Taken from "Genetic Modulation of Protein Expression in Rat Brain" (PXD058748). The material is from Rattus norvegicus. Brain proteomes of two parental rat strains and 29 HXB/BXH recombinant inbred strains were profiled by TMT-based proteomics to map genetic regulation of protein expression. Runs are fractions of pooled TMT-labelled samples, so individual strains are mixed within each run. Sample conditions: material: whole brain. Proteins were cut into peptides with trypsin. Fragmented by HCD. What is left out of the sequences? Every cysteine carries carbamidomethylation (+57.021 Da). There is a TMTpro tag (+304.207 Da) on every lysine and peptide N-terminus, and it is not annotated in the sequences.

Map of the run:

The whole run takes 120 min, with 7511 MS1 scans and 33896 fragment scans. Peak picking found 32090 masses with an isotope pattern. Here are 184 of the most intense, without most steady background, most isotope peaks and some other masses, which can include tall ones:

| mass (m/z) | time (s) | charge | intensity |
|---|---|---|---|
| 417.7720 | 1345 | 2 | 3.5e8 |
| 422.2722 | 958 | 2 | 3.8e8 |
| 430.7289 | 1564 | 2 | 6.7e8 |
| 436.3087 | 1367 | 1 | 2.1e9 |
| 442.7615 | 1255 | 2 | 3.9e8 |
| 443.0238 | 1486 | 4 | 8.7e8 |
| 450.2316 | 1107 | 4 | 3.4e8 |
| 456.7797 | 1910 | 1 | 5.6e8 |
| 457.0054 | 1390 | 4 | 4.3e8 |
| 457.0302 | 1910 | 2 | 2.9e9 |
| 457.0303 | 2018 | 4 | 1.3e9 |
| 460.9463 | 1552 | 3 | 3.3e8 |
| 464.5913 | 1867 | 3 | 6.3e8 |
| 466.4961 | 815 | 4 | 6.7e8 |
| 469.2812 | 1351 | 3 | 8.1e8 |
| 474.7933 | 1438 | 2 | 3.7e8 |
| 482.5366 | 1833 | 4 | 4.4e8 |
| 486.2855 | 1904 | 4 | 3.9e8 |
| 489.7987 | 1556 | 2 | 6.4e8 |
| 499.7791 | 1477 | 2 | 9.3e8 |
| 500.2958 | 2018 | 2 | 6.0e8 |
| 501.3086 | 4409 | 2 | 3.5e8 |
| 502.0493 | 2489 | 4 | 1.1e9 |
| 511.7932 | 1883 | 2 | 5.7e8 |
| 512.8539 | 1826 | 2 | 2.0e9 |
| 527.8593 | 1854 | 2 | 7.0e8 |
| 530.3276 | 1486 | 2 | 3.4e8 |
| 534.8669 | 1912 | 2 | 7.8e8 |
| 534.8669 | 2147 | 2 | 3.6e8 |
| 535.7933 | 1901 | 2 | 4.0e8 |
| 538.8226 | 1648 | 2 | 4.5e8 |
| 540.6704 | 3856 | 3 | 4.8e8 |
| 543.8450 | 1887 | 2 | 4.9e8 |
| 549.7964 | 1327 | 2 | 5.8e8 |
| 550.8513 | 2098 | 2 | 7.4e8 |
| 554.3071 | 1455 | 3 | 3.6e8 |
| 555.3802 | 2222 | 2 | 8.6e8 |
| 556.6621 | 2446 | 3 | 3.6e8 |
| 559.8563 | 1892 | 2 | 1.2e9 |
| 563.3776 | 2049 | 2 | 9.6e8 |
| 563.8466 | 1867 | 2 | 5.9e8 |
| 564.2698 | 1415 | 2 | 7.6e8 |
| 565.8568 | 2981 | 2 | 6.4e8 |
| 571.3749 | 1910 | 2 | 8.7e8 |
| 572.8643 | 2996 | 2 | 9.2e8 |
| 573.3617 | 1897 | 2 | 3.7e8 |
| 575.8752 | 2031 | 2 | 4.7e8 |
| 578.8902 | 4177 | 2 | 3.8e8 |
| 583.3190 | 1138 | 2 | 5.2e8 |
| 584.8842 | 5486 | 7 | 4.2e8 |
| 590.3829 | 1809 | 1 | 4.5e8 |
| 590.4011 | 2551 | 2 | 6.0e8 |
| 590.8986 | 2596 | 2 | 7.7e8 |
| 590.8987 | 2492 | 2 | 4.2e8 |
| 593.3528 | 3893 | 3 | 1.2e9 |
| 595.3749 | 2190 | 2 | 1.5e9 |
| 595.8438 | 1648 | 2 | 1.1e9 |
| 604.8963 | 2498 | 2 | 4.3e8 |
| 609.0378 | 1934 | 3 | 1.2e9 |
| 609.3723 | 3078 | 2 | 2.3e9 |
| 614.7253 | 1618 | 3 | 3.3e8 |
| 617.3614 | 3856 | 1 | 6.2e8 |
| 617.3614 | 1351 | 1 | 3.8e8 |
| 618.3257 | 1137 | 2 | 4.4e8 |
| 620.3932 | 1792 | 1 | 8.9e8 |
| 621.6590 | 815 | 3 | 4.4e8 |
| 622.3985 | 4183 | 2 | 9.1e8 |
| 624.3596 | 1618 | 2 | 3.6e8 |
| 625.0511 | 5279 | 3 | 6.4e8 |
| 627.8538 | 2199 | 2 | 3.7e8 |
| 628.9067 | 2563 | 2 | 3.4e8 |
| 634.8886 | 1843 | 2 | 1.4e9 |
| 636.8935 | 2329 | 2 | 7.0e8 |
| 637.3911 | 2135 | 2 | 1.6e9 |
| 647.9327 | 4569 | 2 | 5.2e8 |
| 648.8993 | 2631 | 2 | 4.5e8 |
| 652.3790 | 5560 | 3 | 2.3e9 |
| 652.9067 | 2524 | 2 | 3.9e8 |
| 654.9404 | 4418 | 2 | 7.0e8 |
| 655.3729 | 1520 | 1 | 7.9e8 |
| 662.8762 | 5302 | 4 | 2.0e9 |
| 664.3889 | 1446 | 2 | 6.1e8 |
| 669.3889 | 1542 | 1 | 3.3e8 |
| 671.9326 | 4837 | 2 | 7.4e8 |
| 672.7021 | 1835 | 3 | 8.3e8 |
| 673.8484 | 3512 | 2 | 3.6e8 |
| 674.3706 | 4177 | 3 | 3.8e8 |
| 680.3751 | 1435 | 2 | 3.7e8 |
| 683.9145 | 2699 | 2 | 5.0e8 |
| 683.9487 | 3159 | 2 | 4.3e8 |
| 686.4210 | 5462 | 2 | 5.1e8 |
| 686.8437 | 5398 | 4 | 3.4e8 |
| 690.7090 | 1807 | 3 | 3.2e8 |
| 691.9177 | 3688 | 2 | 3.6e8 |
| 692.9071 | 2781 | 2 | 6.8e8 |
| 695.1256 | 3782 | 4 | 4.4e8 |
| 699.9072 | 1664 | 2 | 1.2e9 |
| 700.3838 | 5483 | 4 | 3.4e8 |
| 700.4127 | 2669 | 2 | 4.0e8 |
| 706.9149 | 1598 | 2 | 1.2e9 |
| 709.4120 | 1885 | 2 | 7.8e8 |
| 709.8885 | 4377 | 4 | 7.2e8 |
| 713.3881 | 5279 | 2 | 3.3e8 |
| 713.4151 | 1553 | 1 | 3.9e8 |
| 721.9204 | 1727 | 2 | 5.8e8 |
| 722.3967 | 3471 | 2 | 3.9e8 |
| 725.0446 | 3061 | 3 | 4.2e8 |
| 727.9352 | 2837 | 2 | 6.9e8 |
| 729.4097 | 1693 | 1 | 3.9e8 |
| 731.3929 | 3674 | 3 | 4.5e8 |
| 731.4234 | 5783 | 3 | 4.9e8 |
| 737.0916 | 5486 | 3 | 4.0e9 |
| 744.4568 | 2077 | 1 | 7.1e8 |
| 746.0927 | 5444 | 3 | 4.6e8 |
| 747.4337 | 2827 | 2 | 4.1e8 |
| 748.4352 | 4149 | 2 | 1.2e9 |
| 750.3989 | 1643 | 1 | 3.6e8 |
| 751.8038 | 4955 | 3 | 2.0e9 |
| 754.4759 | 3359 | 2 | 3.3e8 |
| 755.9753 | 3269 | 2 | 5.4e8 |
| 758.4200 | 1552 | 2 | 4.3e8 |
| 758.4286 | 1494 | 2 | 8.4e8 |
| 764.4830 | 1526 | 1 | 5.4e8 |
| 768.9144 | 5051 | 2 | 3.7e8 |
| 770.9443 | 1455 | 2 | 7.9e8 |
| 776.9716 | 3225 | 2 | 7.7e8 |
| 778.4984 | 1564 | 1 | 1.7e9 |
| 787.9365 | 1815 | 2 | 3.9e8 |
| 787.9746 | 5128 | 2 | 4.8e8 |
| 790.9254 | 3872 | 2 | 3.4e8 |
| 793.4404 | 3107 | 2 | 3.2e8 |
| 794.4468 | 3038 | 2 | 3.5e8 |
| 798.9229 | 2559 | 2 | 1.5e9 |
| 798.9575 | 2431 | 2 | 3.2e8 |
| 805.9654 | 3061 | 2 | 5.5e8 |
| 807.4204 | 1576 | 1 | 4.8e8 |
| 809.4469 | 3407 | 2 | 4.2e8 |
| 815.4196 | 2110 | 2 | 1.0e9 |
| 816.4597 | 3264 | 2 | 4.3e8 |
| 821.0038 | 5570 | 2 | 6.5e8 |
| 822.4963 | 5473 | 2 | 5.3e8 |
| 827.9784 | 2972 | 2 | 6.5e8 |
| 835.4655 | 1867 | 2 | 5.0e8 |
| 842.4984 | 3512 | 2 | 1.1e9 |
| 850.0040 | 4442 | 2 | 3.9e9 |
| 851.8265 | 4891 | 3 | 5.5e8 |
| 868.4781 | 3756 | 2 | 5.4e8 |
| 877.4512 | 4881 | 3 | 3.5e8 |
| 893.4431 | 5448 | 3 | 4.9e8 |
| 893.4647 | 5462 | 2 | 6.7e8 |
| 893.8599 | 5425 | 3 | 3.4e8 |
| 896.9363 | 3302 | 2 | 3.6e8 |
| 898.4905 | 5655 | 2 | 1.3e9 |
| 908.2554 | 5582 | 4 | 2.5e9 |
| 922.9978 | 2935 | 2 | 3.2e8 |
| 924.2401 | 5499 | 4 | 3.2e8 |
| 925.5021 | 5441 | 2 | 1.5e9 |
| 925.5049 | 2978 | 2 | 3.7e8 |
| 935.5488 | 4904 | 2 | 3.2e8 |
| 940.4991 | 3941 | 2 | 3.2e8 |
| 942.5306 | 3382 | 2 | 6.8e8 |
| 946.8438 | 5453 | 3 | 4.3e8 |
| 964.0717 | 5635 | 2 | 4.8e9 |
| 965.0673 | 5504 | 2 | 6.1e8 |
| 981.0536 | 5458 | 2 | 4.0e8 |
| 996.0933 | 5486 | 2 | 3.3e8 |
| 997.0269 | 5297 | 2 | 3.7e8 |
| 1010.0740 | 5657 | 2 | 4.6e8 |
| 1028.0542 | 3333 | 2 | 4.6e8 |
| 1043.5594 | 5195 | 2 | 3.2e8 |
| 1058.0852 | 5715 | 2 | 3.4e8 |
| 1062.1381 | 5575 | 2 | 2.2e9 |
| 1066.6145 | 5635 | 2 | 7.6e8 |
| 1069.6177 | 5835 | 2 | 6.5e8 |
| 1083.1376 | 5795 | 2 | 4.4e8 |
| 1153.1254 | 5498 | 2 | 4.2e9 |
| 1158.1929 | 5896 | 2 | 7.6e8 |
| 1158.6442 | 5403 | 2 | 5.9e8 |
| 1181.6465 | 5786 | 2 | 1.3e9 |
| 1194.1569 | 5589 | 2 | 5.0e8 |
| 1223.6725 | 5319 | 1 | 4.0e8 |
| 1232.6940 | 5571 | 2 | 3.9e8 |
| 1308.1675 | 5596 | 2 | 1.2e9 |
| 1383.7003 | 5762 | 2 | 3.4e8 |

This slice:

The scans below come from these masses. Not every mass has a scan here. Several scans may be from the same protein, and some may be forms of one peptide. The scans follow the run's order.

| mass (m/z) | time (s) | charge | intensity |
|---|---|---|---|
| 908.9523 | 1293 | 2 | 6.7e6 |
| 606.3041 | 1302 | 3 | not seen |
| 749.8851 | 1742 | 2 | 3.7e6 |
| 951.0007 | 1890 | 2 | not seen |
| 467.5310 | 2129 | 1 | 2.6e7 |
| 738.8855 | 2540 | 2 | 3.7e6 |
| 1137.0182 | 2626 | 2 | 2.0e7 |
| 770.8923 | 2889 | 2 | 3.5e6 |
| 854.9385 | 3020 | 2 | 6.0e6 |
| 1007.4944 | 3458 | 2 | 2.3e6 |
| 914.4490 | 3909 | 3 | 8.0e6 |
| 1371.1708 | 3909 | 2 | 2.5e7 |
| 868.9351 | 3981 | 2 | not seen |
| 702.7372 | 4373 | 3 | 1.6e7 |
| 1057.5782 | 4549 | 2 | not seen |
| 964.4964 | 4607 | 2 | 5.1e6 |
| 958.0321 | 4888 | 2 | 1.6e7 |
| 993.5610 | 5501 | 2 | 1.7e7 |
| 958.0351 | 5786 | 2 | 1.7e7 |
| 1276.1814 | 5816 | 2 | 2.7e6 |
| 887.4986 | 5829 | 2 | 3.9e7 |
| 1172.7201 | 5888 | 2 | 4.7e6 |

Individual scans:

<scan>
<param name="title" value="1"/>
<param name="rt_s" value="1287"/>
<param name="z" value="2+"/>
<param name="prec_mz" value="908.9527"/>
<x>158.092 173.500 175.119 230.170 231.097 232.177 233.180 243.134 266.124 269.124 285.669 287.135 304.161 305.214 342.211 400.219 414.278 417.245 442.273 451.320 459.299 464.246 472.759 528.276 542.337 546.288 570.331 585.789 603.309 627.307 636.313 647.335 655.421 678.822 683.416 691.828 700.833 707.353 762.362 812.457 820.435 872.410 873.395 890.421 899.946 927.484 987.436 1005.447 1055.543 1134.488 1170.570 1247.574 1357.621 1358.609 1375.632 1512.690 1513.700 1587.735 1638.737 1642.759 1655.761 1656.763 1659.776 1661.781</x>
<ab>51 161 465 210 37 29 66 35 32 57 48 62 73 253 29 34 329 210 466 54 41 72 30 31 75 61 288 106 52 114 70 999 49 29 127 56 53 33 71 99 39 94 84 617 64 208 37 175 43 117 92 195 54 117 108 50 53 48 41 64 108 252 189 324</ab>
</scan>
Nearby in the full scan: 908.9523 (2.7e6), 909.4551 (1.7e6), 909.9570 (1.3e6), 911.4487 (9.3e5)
Ions assigned:
y(1) +R	175.12
y(2) +E	304.16
y(3) +I	417.25
y(4) +E	546.29
y(5) +T	647.34
y(6) +D	762.36
y(7) +Q	890.42
y(8) +D	1005.45
y(9) +E	1134.49
y(10) +L	1247.57
y(11) +Q	1375.63
b(1) +H	442.27
b(2) +Q	570.33
b(3) +L	683.42
b(4) +E	812.46
b(5) +D	927.48
b(6) +Q	1055.54
b(6)^2	528.28
b(7) +D	1170.57
b(7)^2	585.79
b(8)^2 +T	636.31
b(9)^2 +E	700.83
y(1)-NH3	158.09
y(2)-NH3	287.14
y(3)-NH3	400.22
y(7)-H2O	872.41
y(7)-NH3	873.40
y(8)-H2O	987.44
y(11)-H2O	1357.62
y(11)-NH3	1358.61
b(8)-H2O^2	627.31
b(9)-H2O^2	691.83
a(1)	414.28
a(2)	542.34
a(3)	655.42
p-H2O^2	899.95
TE internal	231.10
LE internal	243.13
cleaved tag	305.21
Peptide matches:
  HQLEDQDTEIER	0.99
Source protein: Ras-specific guanine nucleotide-releasing factor 2 (Rasgrf2, Q99JE4)

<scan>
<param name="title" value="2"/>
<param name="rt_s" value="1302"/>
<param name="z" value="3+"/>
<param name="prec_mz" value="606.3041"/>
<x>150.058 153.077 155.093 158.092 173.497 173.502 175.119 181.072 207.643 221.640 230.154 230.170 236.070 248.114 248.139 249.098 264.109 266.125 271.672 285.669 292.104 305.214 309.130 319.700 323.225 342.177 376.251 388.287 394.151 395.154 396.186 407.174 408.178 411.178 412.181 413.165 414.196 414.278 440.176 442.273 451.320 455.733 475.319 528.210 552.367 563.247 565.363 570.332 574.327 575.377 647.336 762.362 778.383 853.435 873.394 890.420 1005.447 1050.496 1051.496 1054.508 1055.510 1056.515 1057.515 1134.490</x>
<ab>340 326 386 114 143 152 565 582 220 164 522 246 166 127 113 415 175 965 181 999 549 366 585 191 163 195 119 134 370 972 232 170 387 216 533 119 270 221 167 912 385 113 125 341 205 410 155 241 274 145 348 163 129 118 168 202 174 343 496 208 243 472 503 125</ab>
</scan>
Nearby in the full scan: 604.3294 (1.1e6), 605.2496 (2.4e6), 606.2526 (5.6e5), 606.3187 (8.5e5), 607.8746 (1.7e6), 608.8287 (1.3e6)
Same neutral mass as scan 1, at another charge and at about the same time. The peaks in common include that scan's b(1), b(2), y(1), y(5), y(6), y(7), y(8) and y(9).
Ions assigned:
y(1) +R	175.12
y(5)	647.34
y(6) +D	762.36
y(7) +Q	890.42
y(8) +D	1005.45
y(9) +E	1134.49
b(1) +H	442.27
b(1)^2	221.64
b(2) +Q	570.33
b(2)^2	285.67
y(1)-NH3	158.09
y(7)-NH3	873.39
b(5)-NH3^2	455.73
a(1)	414.28
cleaved tag	305.21
Peptide matches:
  HQLEDQDTEIER	0.99
Source protein: Ras-specific guanine nucleotide-releasing factor 2 (Rasgrf2, Q99JE4)

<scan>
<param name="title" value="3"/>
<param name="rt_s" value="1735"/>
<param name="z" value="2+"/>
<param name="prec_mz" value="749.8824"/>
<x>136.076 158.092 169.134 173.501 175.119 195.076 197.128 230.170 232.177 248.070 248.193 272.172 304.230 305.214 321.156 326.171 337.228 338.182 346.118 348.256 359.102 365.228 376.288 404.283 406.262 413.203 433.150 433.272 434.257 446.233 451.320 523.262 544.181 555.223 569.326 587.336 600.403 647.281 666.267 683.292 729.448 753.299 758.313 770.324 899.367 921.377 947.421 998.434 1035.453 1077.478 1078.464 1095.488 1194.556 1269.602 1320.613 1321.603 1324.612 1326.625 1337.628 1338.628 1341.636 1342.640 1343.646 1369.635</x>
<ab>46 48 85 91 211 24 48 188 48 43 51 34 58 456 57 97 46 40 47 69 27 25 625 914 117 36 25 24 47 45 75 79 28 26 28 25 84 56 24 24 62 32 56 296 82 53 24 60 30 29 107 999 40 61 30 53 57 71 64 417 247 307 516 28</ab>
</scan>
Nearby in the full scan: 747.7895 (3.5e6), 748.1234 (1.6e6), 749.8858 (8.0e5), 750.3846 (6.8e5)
Ions assigned:
y(1) +R	175.12
y(2) +Y	338.18
y(4) +GQ	523.26
y(5) +C	683.29
y(6) +S	770.32
y(7) +E	899.37
y(8) +V	998.43
y(9) +P	1095.49
b(1) +V	404.28
b(3) +PV	600.40
b(4) +E	729.45
y(1)-NH3	158.09
y(2)-NH3	321.16
y(5)-NH3	666.27
y(6)-NH3	753.30
y(9)-H2O	1077.48
y(9)-NH3	1078.46
a(1)	376.29
PV-CO internal	169.13
PV internal	197.13
SC internal	248.07
PVE internal	326.17
CGQ internal	346.12
PVES internal	413.20
SCGQ internal	433.15
Y immonium	136.08
cleaved tag	305.21
Peptide matches:
  VPVESCGQYR	0.99
Source protein: Plexin-A4 (Plxna4, D3ZES7)

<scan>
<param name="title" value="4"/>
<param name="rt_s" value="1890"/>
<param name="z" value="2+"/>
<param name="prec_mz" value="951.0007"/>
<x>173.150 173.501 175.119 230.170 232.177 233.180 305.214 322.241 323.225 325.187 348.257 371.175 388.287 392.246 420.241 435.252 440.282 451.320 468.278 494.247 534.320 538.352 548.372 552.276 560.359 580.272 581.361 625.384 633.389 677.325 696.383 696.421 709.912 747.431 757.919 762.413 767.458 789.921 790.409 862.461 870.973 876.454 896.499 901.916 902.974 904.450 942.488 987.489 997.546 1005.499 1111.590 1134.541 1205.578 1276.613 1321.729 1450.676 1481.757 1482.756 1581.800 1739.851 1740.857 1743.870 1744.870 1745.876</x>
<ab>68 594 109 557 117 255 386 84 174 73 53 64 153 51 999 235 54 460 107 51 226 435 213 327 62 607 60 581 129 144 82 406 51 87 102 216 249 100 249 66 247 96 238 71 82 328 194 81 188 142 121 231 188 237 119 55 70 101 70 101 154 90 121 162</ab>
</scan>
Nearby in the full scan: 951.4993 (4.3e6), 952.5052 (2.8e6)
Ions assigned:
y(1) +K	451.32
y(2) +S	538.35
y(3) +S	625.38
y(4) +A	696.42
y(5) +A	767.46
y(6) +E	896.50
y(7) +T	997.55
y(8) +N	1111.59
y(10) +PL	1321.73
y(11) +C	1481.76
b(1) +D	420.24
b(2) +C	580.27
b(3) +P	677.33
b(4) +L	790.41
b(5) +N	904.45
b(6) +T	1005.50
b(7) +E	1134.54
b(8) +A	1205.58
b(9) +A	1276.61
b(11) +SS	1450.68
b(6)-H2O	987.49
a(1)	392.25
a(2)	552.28
a(4)	762.41
a(5)	876.45
p-NH3^2	942.49
PLN internal	325.19
CPL internal	371.18
cleaved tag	305.21
y(11)+i	1482.76
Peptide matches:
  DCPLNTEAASSK	0.99
Source protein: AP-1 complex subunit beta-1 (Ap1b1, P52303)

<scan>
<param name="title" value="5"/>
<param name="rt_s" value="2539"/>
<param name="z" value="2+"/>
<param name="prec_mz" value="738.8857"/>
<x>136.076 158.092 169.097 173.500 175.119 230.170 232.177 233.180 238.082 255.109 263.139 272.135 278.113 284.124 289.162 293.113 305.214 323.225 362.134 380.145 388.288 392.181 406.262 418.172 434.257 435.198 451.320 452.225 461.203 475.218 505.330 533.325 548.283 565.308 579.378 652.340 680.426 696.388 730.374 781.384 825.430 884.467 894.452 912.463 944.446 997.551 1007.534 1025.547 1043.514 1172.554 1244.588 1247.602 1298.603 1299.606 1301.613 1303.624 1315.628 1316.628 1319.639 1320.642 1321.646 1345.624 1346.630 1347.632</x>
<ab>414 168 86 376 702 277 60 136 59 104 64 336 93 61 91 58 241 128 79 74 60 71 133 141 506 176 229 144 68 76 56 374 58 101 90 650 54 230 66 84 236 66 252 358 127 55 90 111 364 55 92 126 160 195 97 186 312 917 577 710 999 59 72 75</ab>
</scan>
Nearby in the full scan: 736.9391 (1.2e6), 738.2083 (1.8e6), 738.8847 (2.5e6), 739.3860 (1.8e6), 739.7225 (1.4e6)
Ions assigned:
y(1) +R	175.12
y(2) +N	289.16
y(3) +Y	452.23
y(4) +I	565.31
y(5) +S	652.34
y(6) +E	781.38
y(7) +Y	944.45
y(8) +V	1043.51
b(1) +E	434.26
b(2) +V	533.33
b(3) +Y	696.39
b(4) +E	825.43
b(5) +S	912.46
b(6) +I	1025.55
y(1)-NH3	158.09
y(2)-NH3	272.14
y(3)-NH3	435.20
y(4)-NH3	548.28
b(5)-H2O	894.45
b(6)-H2O	1007.53
a(1)	406.26
a(2)	505.33
a(5)	884.47
a(6)	997.55
p-NH3^2	730.37
VY internal	263.14
YN internal	278.11
YE internal	293.11
YES-H2O internal	362.13
YES internal	380.15
VYE internal	392.18
Y immonium	136.08
cleaved tag	305.21
Peptide matches:
  EVYESIYNR	0.99
Source protein: Autophagy related 2A (Atg2a, A0A8I6A310)

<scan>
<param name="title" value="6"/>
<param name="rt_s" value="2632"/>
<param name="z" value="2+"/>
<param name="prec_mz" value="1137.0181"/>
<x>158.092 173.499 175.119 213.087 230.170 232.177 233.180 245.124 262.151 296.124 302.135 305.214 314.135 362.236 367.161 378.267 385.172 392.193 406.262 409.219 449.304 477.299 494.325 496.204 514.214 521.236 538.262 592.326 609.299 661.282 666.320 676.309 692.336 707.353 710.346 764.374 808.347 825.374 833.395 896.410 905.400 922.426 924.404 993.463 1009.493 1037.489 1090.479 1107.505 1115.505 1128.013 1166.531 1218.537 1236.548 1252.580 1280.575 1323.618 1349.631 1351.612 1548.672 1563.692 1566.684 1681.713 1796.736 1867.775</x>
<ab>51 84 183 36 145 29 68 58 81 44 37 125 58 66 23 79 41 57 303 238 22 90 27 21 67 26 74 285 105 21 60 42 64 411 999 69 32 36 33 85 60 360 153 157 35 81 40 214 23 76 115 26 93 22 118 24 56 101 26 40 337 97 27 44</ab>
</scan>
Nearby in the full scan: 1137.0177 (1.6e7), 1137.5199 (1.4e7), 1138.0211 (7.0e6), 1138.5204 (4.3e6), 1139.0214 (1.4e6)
Ions assigned:
y(1) +R	175.12
y(2) +S	262.15
y(3) +F	409.22
y(4) +E	538.26
y(5) +A	609.30
y(6) +T	710.35
y(7) +D	825.37
y(8) +P	922.43
y(9) +A	993.46
y(10) +N	1107.51
y(11) +E	1236.55
y(12) +L	1349.63
y(14) +GC	1566.68
y(15) +D	1681.71
y(16) +D	1796.74
y(17) +A	1867.78
b(1) +T	406.26
b(2) +A	477.30
b(3) +D	592.33
b(4) +D	707.35
b(5) +G	764.37
b(6) +C	924.40
b(7) +L	1037.49
b(8) +E	1166.53
b(9) +N	1280.58
b(10) +A	1351.61
b(12) +PD	1563.69
y(1)-NH3	158.09
y(2)-NH3	245.12
y(3)-NH3	392.19
y(4)-NH3	521.24
y(6)-H2O	692.34
y(7)-NH3	808.35
y(8)-NH3	905.40
y(10)-NH3	1090.48
y(11)-H2O	1218.54
y(12)-H2O^2	666.32
y(14)-H2O	1548.67
a(1)	378.27
a(2)	449.30
a(6)	896.41
a(7)	1009.49
a(9)	1252.58
a(10)	1323.62
p-H2O^2	1128.01
PD internal	213.09
PDT-H2O internal	296.12
TAE internal	302.14
PDT internal	314.14
APDT internal	385.17
PDTAE internal	514.21
PDTAEF internal	661.28
cleaved tag	305.21
Peptide matches:
  TADDGCLENAPDTAEFSR	0.99
Source protein: Neuroendocrine protein 7B2 (Scg5, P27682)

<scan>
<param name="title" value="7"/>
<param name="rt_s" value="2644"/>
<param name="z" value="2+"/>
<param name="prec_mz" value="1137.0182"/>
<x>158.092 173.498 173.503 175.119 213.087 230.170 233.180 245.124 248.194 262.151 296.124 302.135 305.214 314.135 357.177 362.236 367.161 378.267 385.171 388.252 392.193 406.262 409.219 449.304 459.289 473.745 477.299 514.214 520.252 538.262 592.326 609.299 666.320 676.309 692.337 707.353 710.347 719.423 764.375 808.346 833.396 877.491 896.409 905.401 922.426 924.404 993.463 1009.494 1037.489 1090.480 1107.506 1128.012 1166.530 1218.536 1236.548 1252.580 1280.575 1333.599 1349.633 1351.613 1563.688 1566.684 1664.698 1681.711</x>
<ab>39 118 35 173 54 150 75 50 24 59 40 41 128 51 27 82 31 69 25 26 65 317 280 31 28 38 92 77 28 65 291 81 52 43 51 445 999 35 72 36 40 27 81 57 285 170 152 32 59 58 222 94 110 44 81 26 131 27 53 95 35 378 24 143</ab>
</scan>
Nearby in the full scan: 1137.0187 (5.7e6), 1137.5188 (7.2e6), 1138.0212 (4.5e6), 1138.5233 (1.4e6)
The same precursor as scan 6 and at about the same time. Recurring here: that scan's y(6), y(8), y(9), y(10), y(11), y(12), y(14) and y(15).
Ions assigned:
y(1) +R	175.12
y(2) +S	262.15
y(3) +F	409.22
y(4) +E	538.26
y(5) +A	609.30
y(6) +T	710.35
y(8) +PD	922.43
y(9) +A	993.46
y(10) +N	1107.51
y(11) +E	1236.55
y(12) +L	1349.63
y(14) +GC	1566.68
y(15) +D	1681.71
b(1) +T	406.26
b(2) +A	477.30
b(3) +D	592.33
b(4) +D	707.35
b(5) +G	764.38
b(6) +C	924.40
b(7) +L	1037.49
b(8) +E	1166.53
b(9) +N	1280.58
b(10) +A	1351.61
b(12) +PD	1563.69
y(1)-NH3	158.09
y(2)-NH3	245.12
y(3)-NH3	392.19
y(4)-H2O	520.25
y(6)-H2O	692.34
y(7)-NH3	808.35
y(8)-NH3	905.40
y(10)-NH3	1090.48
y(11)-H2O	1218.54
y(12)-H2O^2	666.32
y(15)-NH3	1664.70
b(2)-H2O	459.29
b(10)-H2O	1333.60
a(1)	378.27
a(2)	449.30
a(6)	896.41
a(7)	1009.49
a(9)	1252.58
p-H2O^2	1128.01
PD internal	213.09
PDT-H2O internal	296.12
TAE internal	302.14
PDT internal	314.14
LEN internal	357.18
APDT internal	385.17
PDTAE internal	514.21
cleaved tag	305.21
Peptide matches:
  TADDGCLENAPDTAEFSR	0.99
Source protein: Neuroendocrine protein 7B2 (Scg5, P27682)

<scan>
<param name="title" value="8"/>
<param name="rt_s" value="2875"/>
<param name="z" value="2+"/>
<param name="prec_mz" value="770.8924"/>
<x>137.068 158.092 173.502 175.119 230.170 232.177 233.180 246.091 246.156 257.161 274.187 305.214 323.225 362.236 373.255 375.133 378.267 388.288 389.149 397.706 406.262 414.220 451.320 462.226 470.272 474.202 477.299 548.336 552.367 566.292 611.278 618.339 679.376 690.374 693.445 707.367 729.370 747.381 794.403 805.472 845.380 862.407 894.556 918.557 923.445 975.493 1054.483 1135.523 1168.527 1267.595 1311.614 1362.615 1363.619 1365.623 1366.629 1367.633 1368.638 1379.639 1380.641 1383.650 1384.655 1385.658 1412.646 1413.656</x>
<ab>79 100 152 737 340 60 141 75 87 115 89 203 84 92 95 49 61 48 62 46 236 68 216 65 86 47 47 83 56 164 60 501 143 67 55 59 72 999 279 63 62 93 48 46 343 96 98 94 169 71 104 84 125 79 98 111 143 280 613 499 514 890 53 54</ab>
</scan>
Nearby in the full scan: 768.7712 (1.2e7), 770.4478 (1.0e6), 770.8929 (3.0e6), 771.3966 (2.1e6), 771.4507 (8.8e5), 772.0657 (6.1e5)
Ions assigned:
y(1) +R	175.12
y(2) +V	274.19
y(3) +V	373.26
y(5) +MN	618.34
y(6) +E	747.38
y(7) +D	862.41
y(8) +L	975.49
y(9) +C	1135.52
b(1) +T	406.26
b(2) +C	566.29
b(3) +L	679.38
b(4) +D	794.40
b(5) +E	923.45
b(6) +M	1054.48
b(7) +N	1168.53
b(8) +V	1267.60
y(1)-NH3	158.09
y(2)-NH3	257.16
y(4)-NH3	470.27
y(6)-H2O	729.37
y(7)-NH3	845.38
a(1)	378.27
MN internal	246.09
EMN internal	375.13
CLD internal	389.15
EMNV internal	474.20
cleaved tag	305.21
Peptide matches:
  TCLDEMNVVR	0.99
Source protein: Protein kinase C-binding protein NELL2 (Nell2, Q62918)

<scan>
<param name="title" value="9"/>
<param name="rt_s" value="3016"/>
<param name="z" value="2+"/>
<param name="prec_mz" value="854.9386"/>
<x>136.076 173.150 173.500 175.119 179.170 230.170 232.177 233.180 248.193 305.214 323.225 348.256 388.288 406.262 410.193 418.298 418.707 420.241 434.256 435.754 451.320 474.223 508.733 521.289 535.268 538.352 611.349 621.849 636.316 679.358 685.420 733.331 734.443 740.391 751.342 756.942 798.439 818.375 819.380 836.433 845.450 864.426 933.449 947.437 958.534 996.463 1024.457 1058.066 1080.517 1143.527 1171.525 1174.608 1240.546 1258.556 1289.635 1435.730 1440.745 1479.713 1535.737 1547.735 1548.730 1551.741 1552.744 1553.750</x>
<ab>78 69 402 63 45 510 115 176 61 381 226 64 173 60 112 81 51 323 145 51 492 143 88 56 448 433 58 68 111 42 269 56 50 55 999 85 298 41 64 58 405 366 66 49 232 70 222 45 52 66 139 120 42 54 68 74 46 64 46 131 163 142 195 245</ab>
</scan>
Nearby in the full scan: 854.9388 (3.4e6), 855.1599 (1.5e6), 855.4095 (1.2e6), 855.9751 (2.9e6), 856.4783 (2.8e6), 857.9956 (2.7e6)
Ions assigned:
y(1) +K	451.32
y(2) +S	538.35
y(3) +F	685.42
y(4) +C	845.45
y(5) +I	958.53
y(7) +TD	1174.61
y(8) +D	1289.64
b(1) +D	420.24
b(2) +D	535.27
b(3) +T	636.32
b(4) +D	751.34
b(5) +I	864.43
b(6) +C	1024.46
b(7) +F	1171.53
b(8) +S	1258.56
b(4)-H2O	733.33
b(8)-H2O	1240.55
a(5)	836.43
a(6)	996.46
a(7)	1143.53
cleaved tag	305.21
Peptide matches:
  DDTDICFSK	0.99
Source protein: Ras-specific guanine nucleotide-releasing factor 2 (Rasgrf2, Q99JE4)

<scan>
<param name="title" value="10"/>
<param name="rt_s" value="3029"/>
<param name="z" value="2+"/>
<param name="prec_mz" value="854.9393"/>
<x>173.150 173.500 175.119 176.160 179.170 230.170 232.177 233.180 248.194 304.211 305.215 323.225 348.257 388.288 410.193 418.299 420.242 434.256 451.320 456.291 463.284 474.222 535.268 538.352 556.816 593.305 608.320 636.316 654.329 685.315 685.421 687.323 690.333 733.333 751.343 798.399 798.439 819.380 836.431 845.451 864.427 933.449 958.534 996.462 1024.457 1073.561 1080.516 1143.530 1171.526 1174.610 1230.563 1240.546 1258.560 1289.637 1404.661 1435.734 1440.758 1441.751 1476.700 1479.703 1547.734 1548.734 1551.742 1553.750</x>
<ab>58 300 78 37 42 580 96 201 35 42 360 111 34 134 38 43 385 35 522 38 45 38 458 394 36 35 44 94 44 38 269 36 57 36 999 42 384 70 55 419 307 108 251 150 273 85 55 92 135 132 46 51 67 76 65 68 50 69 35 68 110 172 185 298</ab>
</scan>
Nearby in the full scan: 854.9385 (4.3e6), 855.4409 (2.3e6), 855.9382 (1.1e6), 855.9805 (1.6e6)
Same precursor as scan 9 and at about the same time. Recurring here: scan 9's b(8), y(1), y(2), y(3), y(4), y(5), y(7) and y(8).
Ions assigned:
y(1) +K	451.32
y(2) +S	538.35
y(3) +F	685.42
y(4) +C	845.45
y(5) +I	958.53
y(6) +D	1073.56
y(7) +T	1174.61
y(8) +D	1289.64
b(1) +D	420.24
b(2) +D	535.27
b(3) +T	636.32
b(4) +D	751.34
b(5) +I	864.43
b(6) +C	1024.46
b(7) +F	1171.53
b(8) +S	1258.56
b(4)-H2O	733.33
b(8)-H2O	1240.55
a(3)	608.32
a(5)	836.43
a(6)	996.46
a(7)	1143.53
a(8)	1230.56
cleaved tag	305.22
Peptide matches:
  DDTDICFSK	0.99
Source protein: Ras-specific guanine nucleotide-releasing factor 2 (Rasgrf2, Q99JE4)

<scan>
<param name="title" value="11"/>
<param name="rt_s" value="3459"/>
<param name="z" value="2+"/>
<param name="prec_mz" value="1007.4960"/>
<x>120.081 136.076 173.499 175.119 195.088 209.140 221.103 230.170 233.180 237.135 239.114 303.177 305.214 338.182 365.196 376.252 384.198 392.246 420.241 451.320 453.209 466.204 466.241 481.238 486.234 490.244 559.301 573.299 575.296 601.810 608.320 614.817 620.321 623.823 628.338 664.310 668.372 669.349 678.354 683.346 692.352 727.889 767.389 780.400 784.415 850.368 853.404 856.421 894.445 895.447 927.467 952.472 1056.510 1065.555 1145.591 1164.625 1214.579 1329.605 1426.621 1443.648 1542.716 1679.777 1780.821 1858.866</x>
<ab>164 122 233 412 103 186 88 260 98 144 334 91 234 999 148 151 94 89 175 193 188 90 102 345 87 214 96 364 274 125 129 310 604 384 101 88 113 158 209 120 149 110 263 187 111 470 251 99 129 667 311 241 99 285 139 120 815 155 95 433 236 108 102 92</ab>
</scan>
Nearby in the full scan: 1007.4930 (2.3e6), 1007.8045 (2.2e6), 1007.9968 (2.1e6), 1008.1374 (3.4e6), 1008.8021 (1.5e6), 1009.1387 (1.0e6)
Ions assigned:
y(1) +R	175.12
y(2) +Y	338.18
y(3) +D	453.21
y(7)	850.37
b(1) +S	392.25
b(3) +SE	608.32
b(5) +MN	853.40
b(6) +V	952.47
b(7) +L	1065.56
b(8) +V	1164.63
Y immonium	136.08
cleaved tag	305.21
Peptide matches:
  SSEMNVLVPQGDDYR	0.99
Source protein: Adenylyl cyclase-associated protein 2 (Cap2, P52481)

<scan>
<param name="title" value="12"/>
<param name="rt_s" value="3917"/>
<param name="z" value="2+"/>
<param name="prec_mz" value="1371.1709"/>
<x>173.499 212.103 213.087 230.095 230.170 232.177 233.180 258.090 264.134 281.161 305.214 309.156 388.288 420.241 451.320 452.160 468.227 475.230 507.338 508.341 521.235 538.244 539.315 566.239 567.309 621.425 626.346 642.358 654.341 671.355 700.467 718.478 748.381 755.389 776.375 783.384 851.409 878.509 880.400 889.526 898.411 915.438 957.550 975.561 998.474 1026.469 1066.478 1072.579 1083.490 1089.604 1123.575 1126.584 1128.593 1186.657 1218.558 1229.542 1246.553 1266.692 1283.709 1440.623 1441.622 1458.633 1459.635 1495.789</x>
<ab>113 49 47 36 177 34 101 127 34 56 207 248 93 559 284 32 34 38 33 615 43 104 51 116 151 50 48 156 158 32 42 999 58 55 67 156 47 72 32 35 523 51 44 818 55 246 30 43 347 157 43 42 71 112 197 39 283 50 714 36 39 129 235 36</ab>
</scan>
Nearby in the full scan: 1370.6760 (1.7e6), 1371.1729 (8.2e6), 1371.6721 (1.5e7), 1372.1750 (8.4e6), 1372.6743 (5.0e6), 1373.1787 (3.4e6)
Ions assigned:
y(1) +K	451.32
y(2) +G	508.34
y(3) +L	621.43
y(4) +P	718.48
y(5) +C	878.51
y(6) +P	975.56
y(7) +N	1089.60
y(8) +P	1186.66
y(9) +P	1283.71
y(9)^2	642.36
y(11) +PD	1495.79
b(1) +D	420.24
b(2) +F	567.31
b(3) +S	654.34
b(4) +E	783.38
b(5) +D	898.41
b(6) +Q	1026.47
b(7) +G	1083.49
b(8) +Y	1246.55
b(10) +PD	1458.63
y(4)-H2O	700.47
y(7)-NH3	1072.58
y(9)-NH3	1266.69
b(5)-H2O	880.40
b(10)-H2O	1440.62
a(2)	539.32
a(3)	626.35
a(4)	755.39
a(6)	998.47
a(8)	1218.56
PN internal	212.10
PD internal	213.09
PC-CO internal	230.10
PC internal	258.09
PPN internal	309.16
PCPL internal	468.23
PDPPN internal	521.24
PPNPC internal	566.24
cleaved tag	305.21
b(10)-H2O+i	1441.62
Peptide matches:
  DFSEDQGYPDPPNPCPLGK	0.99
Source protein: Neuroendocrine protein 7B2 (Scg5, P27682)

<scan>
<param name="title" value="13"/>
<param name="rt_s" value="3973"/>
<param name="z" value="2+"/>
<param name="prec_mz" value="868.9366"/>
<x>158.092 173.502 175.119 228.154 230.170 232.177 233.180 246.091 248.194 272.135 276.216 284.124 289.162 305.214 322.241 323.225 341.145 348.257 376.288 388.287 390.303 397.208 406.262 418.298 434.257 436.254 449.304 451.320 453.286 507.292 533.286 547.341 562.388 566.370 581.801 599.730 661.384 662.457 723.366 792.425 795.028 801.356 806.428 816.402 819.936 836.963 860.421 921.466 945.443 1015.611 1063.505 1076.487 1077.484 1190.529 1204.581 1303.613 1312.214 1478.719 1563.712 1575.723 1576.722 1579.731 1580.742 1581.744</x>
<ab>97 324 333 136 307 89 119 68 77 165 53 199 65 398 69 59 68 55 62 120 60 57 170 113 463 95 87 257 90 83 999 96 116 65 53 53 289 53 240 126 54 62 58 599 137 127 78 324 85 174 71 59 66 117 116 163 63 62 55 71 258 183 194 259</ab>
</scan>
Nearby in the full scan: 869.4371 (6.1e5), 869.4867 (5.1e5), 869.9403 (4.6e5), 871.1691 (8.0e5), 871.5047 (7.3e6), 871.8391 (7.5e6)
Ions assigned:
y(1) +R	175.12
y(2) +N	289.16
y(4) +LM	533.29
y(7) +PAD	816.40
y(8) +E	945.44
y(9) +M	1076.49
y(10) +N	1190.53
y(11) +L	1303.61
b(1) +E	434.26
b(2) +L	547.34
b(3) +N	661.38
b(4) +M	792.43
b(5) +E	921.47
b(8) +PAD	1204.58
y(1)-NH3	158.09
y(2)-NH3	272.14
a(1)	406.26
p-NH3^2	860.42
NM internal	246.09
PAD internal	284.12
PADL internal	397.21
cleaved tag	305.21
y(9)+i	1077.48
Peptide matches:
  ELNMEPADLMNR	0.99
Source protein: cGMP-specific 3',5'-cyclic phosphodiesterase (Pde5a, O54735)

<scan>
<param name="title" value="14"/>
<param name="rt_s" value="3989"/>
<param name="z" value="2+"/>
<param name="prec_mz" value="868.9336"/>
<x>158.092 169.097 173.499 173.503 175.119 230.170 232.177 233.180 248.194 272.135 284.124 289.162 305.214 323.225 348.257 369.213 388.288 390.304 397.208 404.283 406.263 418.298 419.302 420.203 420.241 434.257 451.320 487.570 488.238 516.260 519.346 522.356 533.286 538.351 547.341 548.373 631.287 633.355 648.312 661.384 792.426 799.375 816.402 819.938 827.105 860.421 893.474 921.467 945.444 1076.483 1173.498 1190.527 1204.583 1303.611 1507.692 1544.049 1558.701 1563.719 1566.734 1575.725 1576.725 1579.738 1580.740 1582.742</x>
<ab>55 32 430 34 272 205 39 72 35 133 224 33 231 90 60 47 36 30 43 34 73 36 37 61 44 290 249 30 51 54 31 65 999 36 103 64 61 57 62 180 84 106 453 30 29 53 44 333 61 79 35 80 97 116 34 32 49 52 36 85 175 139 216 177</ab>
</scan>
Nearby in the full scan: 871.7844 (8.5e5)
Same precursor as scan 13 and at about the same time. Recurring here: that scan's y(1), y(2), y(4), y(7), y(8), y(9), y(10) and y(11).
Ions assigned:
y(1) +R	175.12
y(2) +N	289.16
y(3) +M	420.20
y(4) +L	533.29
y(5) +D	648.31
y(7) +PA	816.40
y(8) +E	945.44
y(9) +M	1076.48
y(10) +N	1190.53
y(11) +L	1303.61
b(1) +E	434.26
b(2) +L	547.34
b(3) +N	661.38
b(4) +M	792.43
b(5) +E	921.47
b(8) +PAD	1204.58
y(1)-NH3	158.09
y(2)-NH3	272.14
y(4)-NH3	516.26
y(5)-NH3	631.29
y(7)-NH3	799.38
y(10)-NH3	1173.50
a(1)	406.26
a(2)	519.35
a(5)	893.47
p-NH3^2	860.42
PA internal	169.10
PAD internal	284.12
PADL internal	397.21
cleaved tag	305.21
Peptide matches:
  ELNMEPADLMNR	0.99
Source protein: cGMP-specific 3',5'-cyclic phosphodiesterase (Pde5a, O54735)

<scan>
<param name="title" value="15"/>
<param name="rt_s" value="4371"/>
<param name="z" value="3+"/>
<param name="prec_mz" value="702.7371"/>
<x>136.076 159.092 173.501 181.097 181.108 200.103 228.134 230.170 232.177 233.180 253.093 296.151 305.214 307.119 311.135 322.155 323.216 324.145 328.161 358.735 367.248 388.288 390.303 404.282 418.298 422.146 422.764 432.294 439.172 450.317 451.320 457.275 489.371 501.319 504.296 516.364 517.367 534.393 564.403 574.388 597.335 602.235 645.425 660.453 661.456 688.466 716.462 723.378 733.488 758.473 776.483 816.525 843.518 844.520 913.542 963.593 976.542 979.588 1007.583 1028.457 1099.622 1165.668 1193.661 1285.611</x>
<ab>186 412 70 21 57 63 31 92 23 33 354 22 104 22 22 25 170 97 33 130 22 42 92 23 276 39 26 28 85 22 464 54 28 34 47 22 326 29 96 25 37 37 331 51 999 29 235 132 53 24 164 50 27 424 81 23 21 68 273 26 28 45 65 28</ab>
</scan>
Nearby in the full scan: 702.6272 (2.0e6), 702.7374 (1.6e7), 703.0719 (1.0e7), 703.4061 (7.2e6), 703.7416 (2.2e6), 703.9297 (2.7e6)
Ions assigned:
y(1) +K	451.32
y(2) +I	564.40
y(3) +P	661.46
y(4) +D	776.48
y(5) +H	913.54
y(5)^2	457.28
y(6) +W	1099.62
b(1) +L	418.30
b(2) +V	517.37
b(3) +Q	645.43
b(4) +A	716.46
b(5) +Q	844.52
b(6) +Y	1007.58
b(7) +W	1193.66
b(9)^2 +HD	723.38
y(4)-H2O	758.47
a(1)	390.30
a(2)	489.37
a(4)	688.47
a(5)	816.53
a(6)	979.59
a(7)	1165.67
QA internal	200.10
VQ internal	228.13
HD internal	253.09
WH-CO internal	296.15
WH internal	324.15
QAQ internal	328.16
WHD internal	439.17
YWHD internal	602.24
Y immonium	136.08
W immonium	159.09
cleaved tag	305.21
Peptide matches:
  LVQAQYWHDPIK	0.99
Source protein: Palmitoyl-protein thioesterase 1 (Ppt1, P45479)

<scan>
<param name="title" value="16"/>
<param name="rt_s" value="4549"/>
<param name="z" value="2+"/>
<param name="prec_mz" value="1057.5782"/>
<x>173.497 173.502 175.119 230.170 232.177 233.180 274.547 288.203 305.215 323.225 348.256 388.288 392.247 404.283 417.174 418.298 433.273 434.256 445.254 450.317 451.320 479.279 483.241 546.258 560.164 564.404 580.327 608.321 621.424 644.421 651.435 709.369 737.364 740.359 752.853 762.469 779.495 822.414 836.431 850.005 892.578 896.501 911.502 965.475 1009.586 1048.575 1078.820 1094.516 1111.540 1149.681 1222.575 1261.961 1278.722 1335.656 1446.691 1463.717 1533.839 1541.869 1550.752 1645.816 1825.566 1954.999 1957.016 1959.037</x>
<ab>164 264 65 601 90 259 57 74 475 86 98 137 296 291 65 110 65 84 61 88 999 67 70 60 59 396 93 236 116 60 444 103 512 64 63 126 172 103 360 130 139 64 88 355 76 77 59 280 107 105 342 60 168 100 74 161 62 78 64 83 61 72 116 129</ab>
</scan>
Ions assigned:
y(1) +K	451.32
y(2) +L	564.40
y(3) +S	651.44
y(4) +Q	779.50
y(5) +L	892.58
y(7) +EQ	1149.68
y(8) +E	1278.72
b(1) +S	392.25
b(2) +S	479.28
b(3) +E	608.32
b(4) +E	737.36
b(5) +V	836.43
b(6) +E	965.48
b(7) +E	1094.52
b(8) +Q	1222.58
b(9) +L	1335.66
b(10) +Q	1463.72
b(11) +S	1550.75
y(4)-NH3	762.47
b(10)-NH3	1446.69
b(12)-H2O	1645.82
a(3)	580.33
a(4)	709.37
p-H2O^2	1048.58
cleaved tag	305.22
Peptide matches:
  SSEEVEEQLQSLK	0.99
Source protein: Coiled-coil domain-containing protein 141 (Ccdc141, D3ZEY0)

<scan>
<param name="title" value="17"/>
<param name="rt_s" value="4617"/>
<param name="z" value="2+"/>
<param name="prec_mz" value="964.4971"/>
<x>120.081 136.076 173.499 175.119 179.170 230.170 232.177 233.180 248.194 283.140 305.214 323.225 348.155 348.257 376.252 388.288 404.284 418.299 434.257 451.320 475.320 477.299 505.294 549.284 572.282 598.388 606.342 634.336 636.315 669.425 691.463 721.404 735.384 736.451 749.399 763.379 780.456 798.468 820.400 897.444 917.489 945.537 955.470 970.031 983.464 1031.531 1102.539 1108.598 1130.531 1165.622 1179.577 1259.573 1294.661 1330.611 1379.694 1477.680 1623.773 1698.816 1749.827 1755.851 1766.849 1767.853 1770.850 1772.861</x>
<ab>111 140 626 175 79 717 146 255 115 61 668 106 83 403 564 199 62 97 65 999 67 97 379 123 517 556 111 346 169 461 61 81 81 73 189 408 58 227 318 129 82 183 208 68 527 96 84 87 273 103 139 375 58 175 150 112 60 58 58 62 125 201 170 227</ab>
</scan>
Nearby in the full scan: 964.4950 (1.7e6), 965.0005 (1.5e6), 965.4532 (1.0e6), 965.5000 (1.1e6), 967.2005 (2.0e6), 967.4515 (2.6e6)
Ions assigned:
y(1) +K	451.32
y(2) +F	598.39
y(3) +A	669.43
y(4) +E	798.47
y(5) +F	945.54
y(6) +Y	1108.60
y(7) +G	1165.62
y(8) +E	1294.66
b(1) +A	376.25
b(2) +E	505.29
b(3) +E	634.34
b(4) +E	763.38
b(5) +G	820.40
b(6) +Y	983.46
b(7) +F	1130.53
b(8) +E	1259.57
b(9) +A	1330.61
b(10) +F	1477.68
y(4)-H2O	780.46
a(1)	348.26
a(2)	477.30
a(3)	606.34
a(4)	735.38
a(6)	955.47
a(7)	1102.54
FEA internal	348.16
F immonium	120.08
Y immonium	136.08
cleaved tag	305.21
Peptide matches:
  AEEEGYFEAFK	0.99
Source protein: Hsp90 co-chaperone Cdc37-like 1 (Cdc37l1, Q5XIC3)

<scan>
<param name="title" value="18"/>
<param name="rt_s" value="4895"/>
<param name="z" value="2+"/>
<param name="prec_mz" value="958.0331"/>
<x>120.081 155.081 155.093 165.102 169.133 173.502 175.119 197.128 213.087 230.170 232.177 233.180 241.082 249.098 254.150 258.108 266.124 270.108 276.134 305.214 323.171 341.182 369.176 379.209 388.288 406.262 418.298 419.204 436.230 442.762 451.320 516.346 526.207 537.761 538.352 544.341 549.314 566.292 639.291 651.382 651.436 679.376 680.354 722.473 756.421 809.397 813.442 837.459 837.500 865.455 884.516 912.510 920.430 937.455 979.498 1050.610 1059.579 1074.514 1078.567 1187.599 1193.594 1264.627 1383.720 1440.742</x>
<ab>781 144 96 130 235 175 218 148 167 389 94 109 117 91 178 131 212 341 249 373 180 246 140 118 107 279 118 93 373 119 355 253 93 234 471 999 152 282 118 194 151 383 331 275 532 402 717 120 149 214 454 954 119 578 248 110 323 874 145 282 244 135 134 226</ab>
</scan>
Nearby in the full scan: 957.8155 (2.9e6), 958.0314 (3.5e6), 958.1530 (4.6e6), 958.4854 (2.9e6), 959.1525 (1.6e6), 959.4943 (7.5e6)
Ions assigned:
y(1) +K	451.32
y(2) +S	538.35
y(3) +I	651.44
y(4) +A	722.47
y(5) +D	837.50
y(7) +NV	1050.61
b(1) +T	406.26
b(2) +C	566.29
b(3) +L	679.38
b(4) +W	865.46
b(5) +N	979.50
b(6) +V	1078.57
b(7) +D	1193.59
b(8) +A	1264.63
a(3)	651.38
a(4)	837.46
cleaved tag	305.21
Peptide matches:
  TCLWNVDAISK	0.99
Source protein: Hsp90 co-chaperone Cdc37-like 1 (Cdc37l1, Q5XIC3)

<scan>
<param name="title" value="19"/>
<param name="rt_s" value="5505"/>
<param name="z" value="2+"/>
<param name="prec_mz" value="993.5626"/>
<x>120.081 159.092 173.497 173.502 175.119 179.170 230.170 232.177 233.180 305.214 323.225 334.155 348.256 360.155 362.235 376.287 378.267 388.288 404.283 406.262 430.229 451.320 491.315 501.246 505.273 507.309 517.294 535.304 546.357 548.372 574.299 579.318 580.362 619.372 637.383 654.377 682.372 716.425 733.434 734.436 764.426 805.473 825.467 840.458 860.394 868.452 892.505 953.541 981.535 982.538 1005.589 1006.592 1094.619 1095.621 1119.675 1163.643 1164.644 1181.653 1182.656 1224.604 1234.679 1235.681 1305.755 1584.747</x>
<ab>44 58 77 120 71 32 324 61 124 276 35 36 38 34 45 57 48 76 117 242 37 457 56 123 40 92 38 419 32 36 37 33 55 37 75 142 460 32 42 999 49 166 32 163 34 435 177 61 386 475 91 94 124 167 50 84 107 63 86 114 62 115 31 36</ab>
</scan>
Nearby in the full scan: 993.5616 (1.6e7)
Ions assigned:
y(1) +K	451.32
y(2) +E	580.36
y(3) +G	637.38
y(4) +P	734.44
y(5) +A	805.47
y(6) +S	892.51
y(7) +I	1005.59
b(1) +T	406.26
b(2) +E	535.30
b(3) +F	682.37
b(4) +W	868.45
b(5) +L	981.54
b(6) +I	1094.62
b(7) +S	1181.65
y(3)-H2O	619.37
y(4)-H2O	716.43
b(2)-H2O	517.29
b(7)-H2O	1163.64
b(8)-H2O	1234.68
a(1)	378.27
a(2)	507.31
a(3)	654.38
a(4)	840.46
a(5)	953.54
FW internal	334.16
F immonium	120.08
W immonium	159.09
cleaved tag	305.21
b(5)+i	982.54
y(7)+i	1006.59
b(6)+i	1095.62
b(7)-H2O+i	1164.64
b(7)+i	1182.66
Peptide matches:
  TEFWLISAPGEK	0.99
Source protein: V-type proton ATPase subunit C 1 (Atp6v1c1, Q5FVI6)

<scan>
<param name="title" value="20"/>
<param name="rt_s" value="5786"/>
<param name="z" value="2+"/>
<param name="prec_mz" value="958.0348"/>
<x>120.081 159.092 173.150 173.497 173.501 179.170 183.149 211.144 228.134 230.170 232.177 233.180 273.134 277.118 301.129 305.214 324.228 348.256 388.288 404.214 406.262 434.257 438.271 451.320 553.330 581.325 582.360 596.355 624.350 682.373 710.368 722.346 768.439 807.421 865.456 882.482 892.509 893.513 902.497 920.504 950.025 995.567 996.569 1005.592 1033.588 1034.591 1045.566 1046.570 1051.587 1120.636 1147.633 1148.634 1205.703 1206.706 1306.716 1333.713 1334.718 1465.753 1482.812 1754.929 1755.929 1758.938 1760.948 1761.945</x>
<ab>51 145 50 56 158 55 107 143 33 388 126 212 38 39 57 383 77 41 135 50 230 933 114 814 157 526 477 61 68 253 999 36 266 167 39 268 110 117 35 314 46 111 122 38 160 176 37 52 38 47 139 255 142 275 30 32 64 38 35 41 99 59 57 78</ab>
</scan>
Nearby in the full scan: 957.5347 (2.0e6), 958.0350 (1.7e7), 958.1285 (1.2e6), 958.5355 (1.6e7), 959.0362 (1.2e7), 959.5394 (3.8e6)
Ions assigned:
y(1) +K	451.32
y(2) +M	582.36
y(3) +W	768.44
y(4) +N	882.48
y(5) +L	995.57
y(7) +PL	1205.70
b(1) +E	434.26
b(2) +F	581.33
b(3) +E	710.37
b(4) +P	807.42
b(5) +L	920.50
b(6) +L	1033.59
b(7) +N	1147.63
b(8) +W	1333.71
y(4)-NH3	865.46
b(5)-H2O	902.50
a(1)	406.26
a(2)	553.33
a(3)	682.37
a(5)	892.51
a(6)	1005.59
PL-CO internal	183.15
PL internal	211.14
LN internal	228.13
NW-CO internal	273.13
FE internal	277.12
NW internal	301.13
PLL internal	324.23
PLLN internal	438.27
PLLNW internal	624.35
F immonium	120.08
W immonium	159.09
cleaved tag	305.21
a(5)+i	893.51
y(5)+i	996.57
b(6)+i	1034.59
Peptide matches:
  EFEPLLNWMK	0.99
Source protein: Endoplasmin (Hsp90b1, Q66HD0)

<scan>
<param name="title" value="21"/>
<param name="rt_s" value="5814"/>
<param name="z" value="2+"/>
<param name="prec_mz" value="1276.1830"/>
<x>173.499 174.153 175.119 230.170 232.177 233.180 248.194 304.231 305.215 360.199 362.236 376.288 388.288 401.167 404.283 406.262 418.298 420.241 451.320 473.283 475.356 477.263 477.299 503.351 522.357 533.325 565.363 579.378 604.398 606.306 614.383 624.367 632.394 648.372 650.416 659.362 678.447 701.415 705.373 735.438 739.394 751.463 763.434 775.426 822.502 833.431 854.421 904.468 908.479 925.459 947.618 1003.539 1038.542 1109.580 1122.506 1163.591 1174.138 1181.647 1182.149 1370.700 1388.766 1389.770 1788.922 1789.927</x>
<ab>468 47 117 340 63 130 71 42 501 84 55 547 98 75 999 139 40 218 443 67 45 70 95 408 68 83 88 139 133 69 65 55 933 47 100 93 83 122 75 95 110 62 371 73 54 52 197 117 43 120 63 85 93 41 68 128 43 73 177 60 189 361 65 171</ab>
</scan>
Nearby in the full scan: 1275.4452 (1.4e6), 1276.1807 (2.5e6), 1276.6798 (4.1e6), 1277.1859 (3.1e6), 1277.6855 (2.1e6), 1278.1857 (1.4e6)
Ions assigned:
y(1) +R	175.12
y(3) +GQ	360.20
y(4) +L	473.28
y(5) +W	659.36
y(12)	1388.77
y(16)	1788.92
b(1) +V	404.28
b(2) +V	503.35
b(3) +E	632.39
b(4) +M	763.43
b(8)	1163.59
b(3)-H2O	614.38
a(1)	376.29
a(2)	475.36
a(3)	604.40
a(4)	735.44
PSTD internal	401.17
cleaved tag	305.22
Peptide matches:
  VVEMPSTDLPLGTTFWLGQR	0.90
Source protein: Protein kinase C-binding protein NELL2 (Nell2, Q62918)

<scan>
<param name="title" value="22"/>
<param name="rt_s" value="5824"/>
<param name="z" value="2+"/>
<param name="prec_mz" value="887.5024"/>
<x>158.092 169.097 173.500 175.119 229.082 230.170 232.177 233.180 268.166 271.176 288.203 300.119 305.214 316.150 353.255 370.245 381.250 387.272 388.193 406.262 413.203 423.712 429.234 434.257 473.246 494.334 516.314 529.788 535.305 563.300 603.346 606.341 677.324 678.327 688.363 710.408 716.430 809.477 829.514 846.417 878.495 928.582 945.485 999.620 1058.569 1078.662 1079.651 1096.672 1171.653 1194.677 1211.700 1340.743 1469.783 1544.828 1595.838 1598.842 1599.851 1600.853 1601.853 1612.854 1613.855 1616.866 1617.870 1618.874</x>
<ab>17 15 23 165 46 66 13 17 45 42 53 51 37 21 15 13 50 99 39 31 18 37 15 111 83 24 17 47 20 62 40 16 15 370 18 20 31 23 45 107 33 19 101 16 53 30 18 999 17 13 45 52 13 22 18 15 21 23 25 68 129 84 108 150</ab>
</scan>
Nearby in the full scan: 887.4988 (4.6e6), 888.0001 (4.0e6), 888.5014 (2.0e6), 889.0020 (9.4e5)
Ions assigned:
y(1) +R	175.12
y(2) +L	288.20
y(3) +V	387.27
y(4) +E	516.31
y(5) +S	603.35
y(6) +I	716.43
y(7) +L	829.51
y(8) +V	928.58
y(9) +A	999.62
y(10) +P	1096.67
y(11) +D	1211.70
y(12) +E	1340.74
b(1) +E	434.26
b(2) +E	563.30
b(3) +D	678.33
b(5) +PA	846.42
b(6) +V	945.49
b(7) +L	1058.57
b(8) +I	1171.65
y(1)-NH3	158.09
y(2)-NH3	271.18
y(3)-NH3	370.25
y(10)-H2O	1078.66
y(10)-NH3	1079.65
y(11)-NH3	1194.68
a(1)	406.26
a(2)	535.31
p-H2O^2	878.50
PA internal	169.10
PAV internal	268.17
SEV internal	316.15
PAVL internal	381.25
ISEV internal	429.23
PAVLI internal	494.33
cleaved tag	305.21
Peptide matches:
  EEDPAVLISEVLR	0.99
Source protein: Mitochondrial fission regulator 1-like (Mtfr1l, Q5XII9)

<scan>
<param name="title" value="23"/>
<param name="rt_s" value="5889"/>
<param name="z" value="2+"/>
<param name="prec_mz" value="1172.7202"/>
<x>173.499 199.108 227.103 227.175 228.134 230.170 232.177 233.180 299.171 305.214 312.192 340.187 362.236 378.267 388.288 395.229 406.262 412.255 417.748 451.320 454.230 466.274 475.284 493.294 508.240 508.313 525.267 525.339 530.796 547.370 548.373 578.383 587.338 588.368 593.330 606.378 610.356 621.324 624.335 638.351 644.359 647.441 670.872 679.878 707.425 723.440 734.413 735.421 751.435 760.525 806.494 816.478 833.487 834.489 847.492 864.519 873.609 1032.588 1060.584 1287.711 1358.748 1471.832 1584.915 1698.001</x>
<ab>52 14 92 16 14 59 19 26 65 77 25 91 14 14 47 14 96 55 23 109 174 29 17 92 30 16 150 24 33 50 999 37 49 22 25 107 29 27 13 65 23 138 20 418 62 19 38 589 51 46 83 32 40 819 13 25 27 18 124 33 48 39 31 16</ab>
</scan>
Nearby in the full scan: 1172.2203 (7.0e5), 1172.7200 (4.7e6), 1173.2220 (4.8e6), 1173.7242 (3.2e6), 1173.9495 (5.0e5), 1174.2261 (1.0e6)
Ions assigned:
y(1) +K	451.32
y(2) +P	548.37
y(3) +V	647.44
y(4) +L	760.53
y(5) +L	873.61
b(1) +T	406.26
b(2) +S	493.29
b(3) +L	606.38
b(4) +E	735.42
b(5) +V	834.49
b(7) +PE	1060.58
b(9) +IN	1287.71
b(10) +A	1358.75
b(11) +L	1471.83
b(12) +L	1584.92
b(13) +L	1698.00
b(2)-H2O	475.28
b(3)-H2O	588.37
b(5)-H2O	816.48
a(1)	378.27
a(3)	578.38
a(4)	707.43
a(5)	806.49
a(7)	1032.59
PE-CO internal	199.11
PE internal	227.10
LL internal	227.18
IN internal	228.13
INA internal	299.17
PEI internal	340.19
INAL internal	412.26
PEIN internal	454.23
PEINA internal	525.27
PEINAL internal	638.35
cleaved tag	305.21
Peptide matches:
  TSLEVPEINALLLVPK	0.99
Source protein: THO complex subunit 6 homolog (Thoc6, Q6AY87)

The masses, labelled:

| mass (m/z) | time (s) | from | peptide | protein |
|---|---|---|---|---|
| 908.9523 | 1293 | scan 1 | HQLEDQDTEIER | Rasgrf2 |
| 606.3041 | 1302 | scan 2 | HQLEDQDTEIER | Rasgrf2 |
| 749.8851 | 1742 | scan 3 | VPVESCGQYR | Plxna4 |
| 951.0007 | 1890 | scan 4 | DCPLNTEAASSK | Ap1b1 |
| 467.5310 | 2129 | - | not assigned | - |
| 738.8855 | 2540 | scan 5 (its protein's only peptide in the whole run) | EVYESIYNR | Atg2a (rests on one peptide) |
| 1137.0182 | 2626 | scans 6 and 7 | TADDGCLENAPDTAEFSR | Scg5 |
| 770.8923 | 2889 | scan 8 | TCLDEMNVVR | Nell2 |
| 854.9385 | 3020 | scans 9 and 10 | DDTDICFSK | Rasgrf2 |
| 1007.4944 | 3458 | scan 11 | SSEMNVLVPQGDDYR | Cap2 |
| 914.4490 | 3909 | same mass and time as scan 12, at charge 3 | DFSEDQGYPDPPNPCPLGK | Scg5 |
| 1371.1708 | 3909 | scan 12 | DFSEDQGYPDPPNPCPLGK | Scg5 |
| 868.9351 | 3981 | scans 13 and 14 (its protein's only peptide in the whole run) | ELNMEPADLMNR | Pde5a (rests on one peptide) |
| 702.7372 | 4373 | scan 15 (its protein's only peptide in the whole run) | LVQAQYWHDPIK | Ppt1 (rests on one peptide) |
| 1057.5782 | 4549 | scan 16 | SSEEVEEQLQSLK | Ccdc141 |
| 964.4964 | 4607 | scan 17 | AEEEGYFEAFK | Cdc37l1 |
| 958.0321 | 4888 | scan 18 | TCLWNVDAISK | Cdc37l1 |
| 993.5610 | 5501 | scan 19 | TEFWLISAPGEK | Atp6v1c1 |
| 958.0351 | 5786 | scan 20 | EFEPLLNWMK | Hsp90b1 |
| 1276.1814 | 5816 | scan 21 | VVEMPSTDLPLGTTFWLGQR | Nell2 |
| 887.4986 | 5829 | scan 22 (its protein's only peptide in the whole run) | EEDPAVLISEVLR | Mtfr1l (rests on one peptide) |
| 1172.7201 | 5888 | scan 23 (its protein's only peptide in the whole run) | TSLEVPEINALLLVPK | Thoc6 (rests on one peptide) |

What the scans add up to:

- Scans 1, 2, 9 and 10: 2 peptides of Ras-specific guanine nucleotide-releasing factor 2 (Rasgrf2, Q99JE4). These scans cover residues 166-177 and 621-629 of its 1190 residues.
- Scans 6, 7 and 12: 2 peptides of Neuroendocrine protein 7B2 (Scg5, P27682). These scans cover residues 104-140 of its 210 residues.
- Scans 8 and 21: 2 peptides of Protein kinase C-binding protein NELL2 (Nell2, Q62918). These scans cover residues 178-197 and 775-784 of its 819 residues.
- Scans 17 and 18: 2 peptides of Hsp90 co-chaperone Cdc37-like 1 (Cdc37l1, Q5XIC3). These scans cover residues 123-133 and 249-259 of its 335 residues.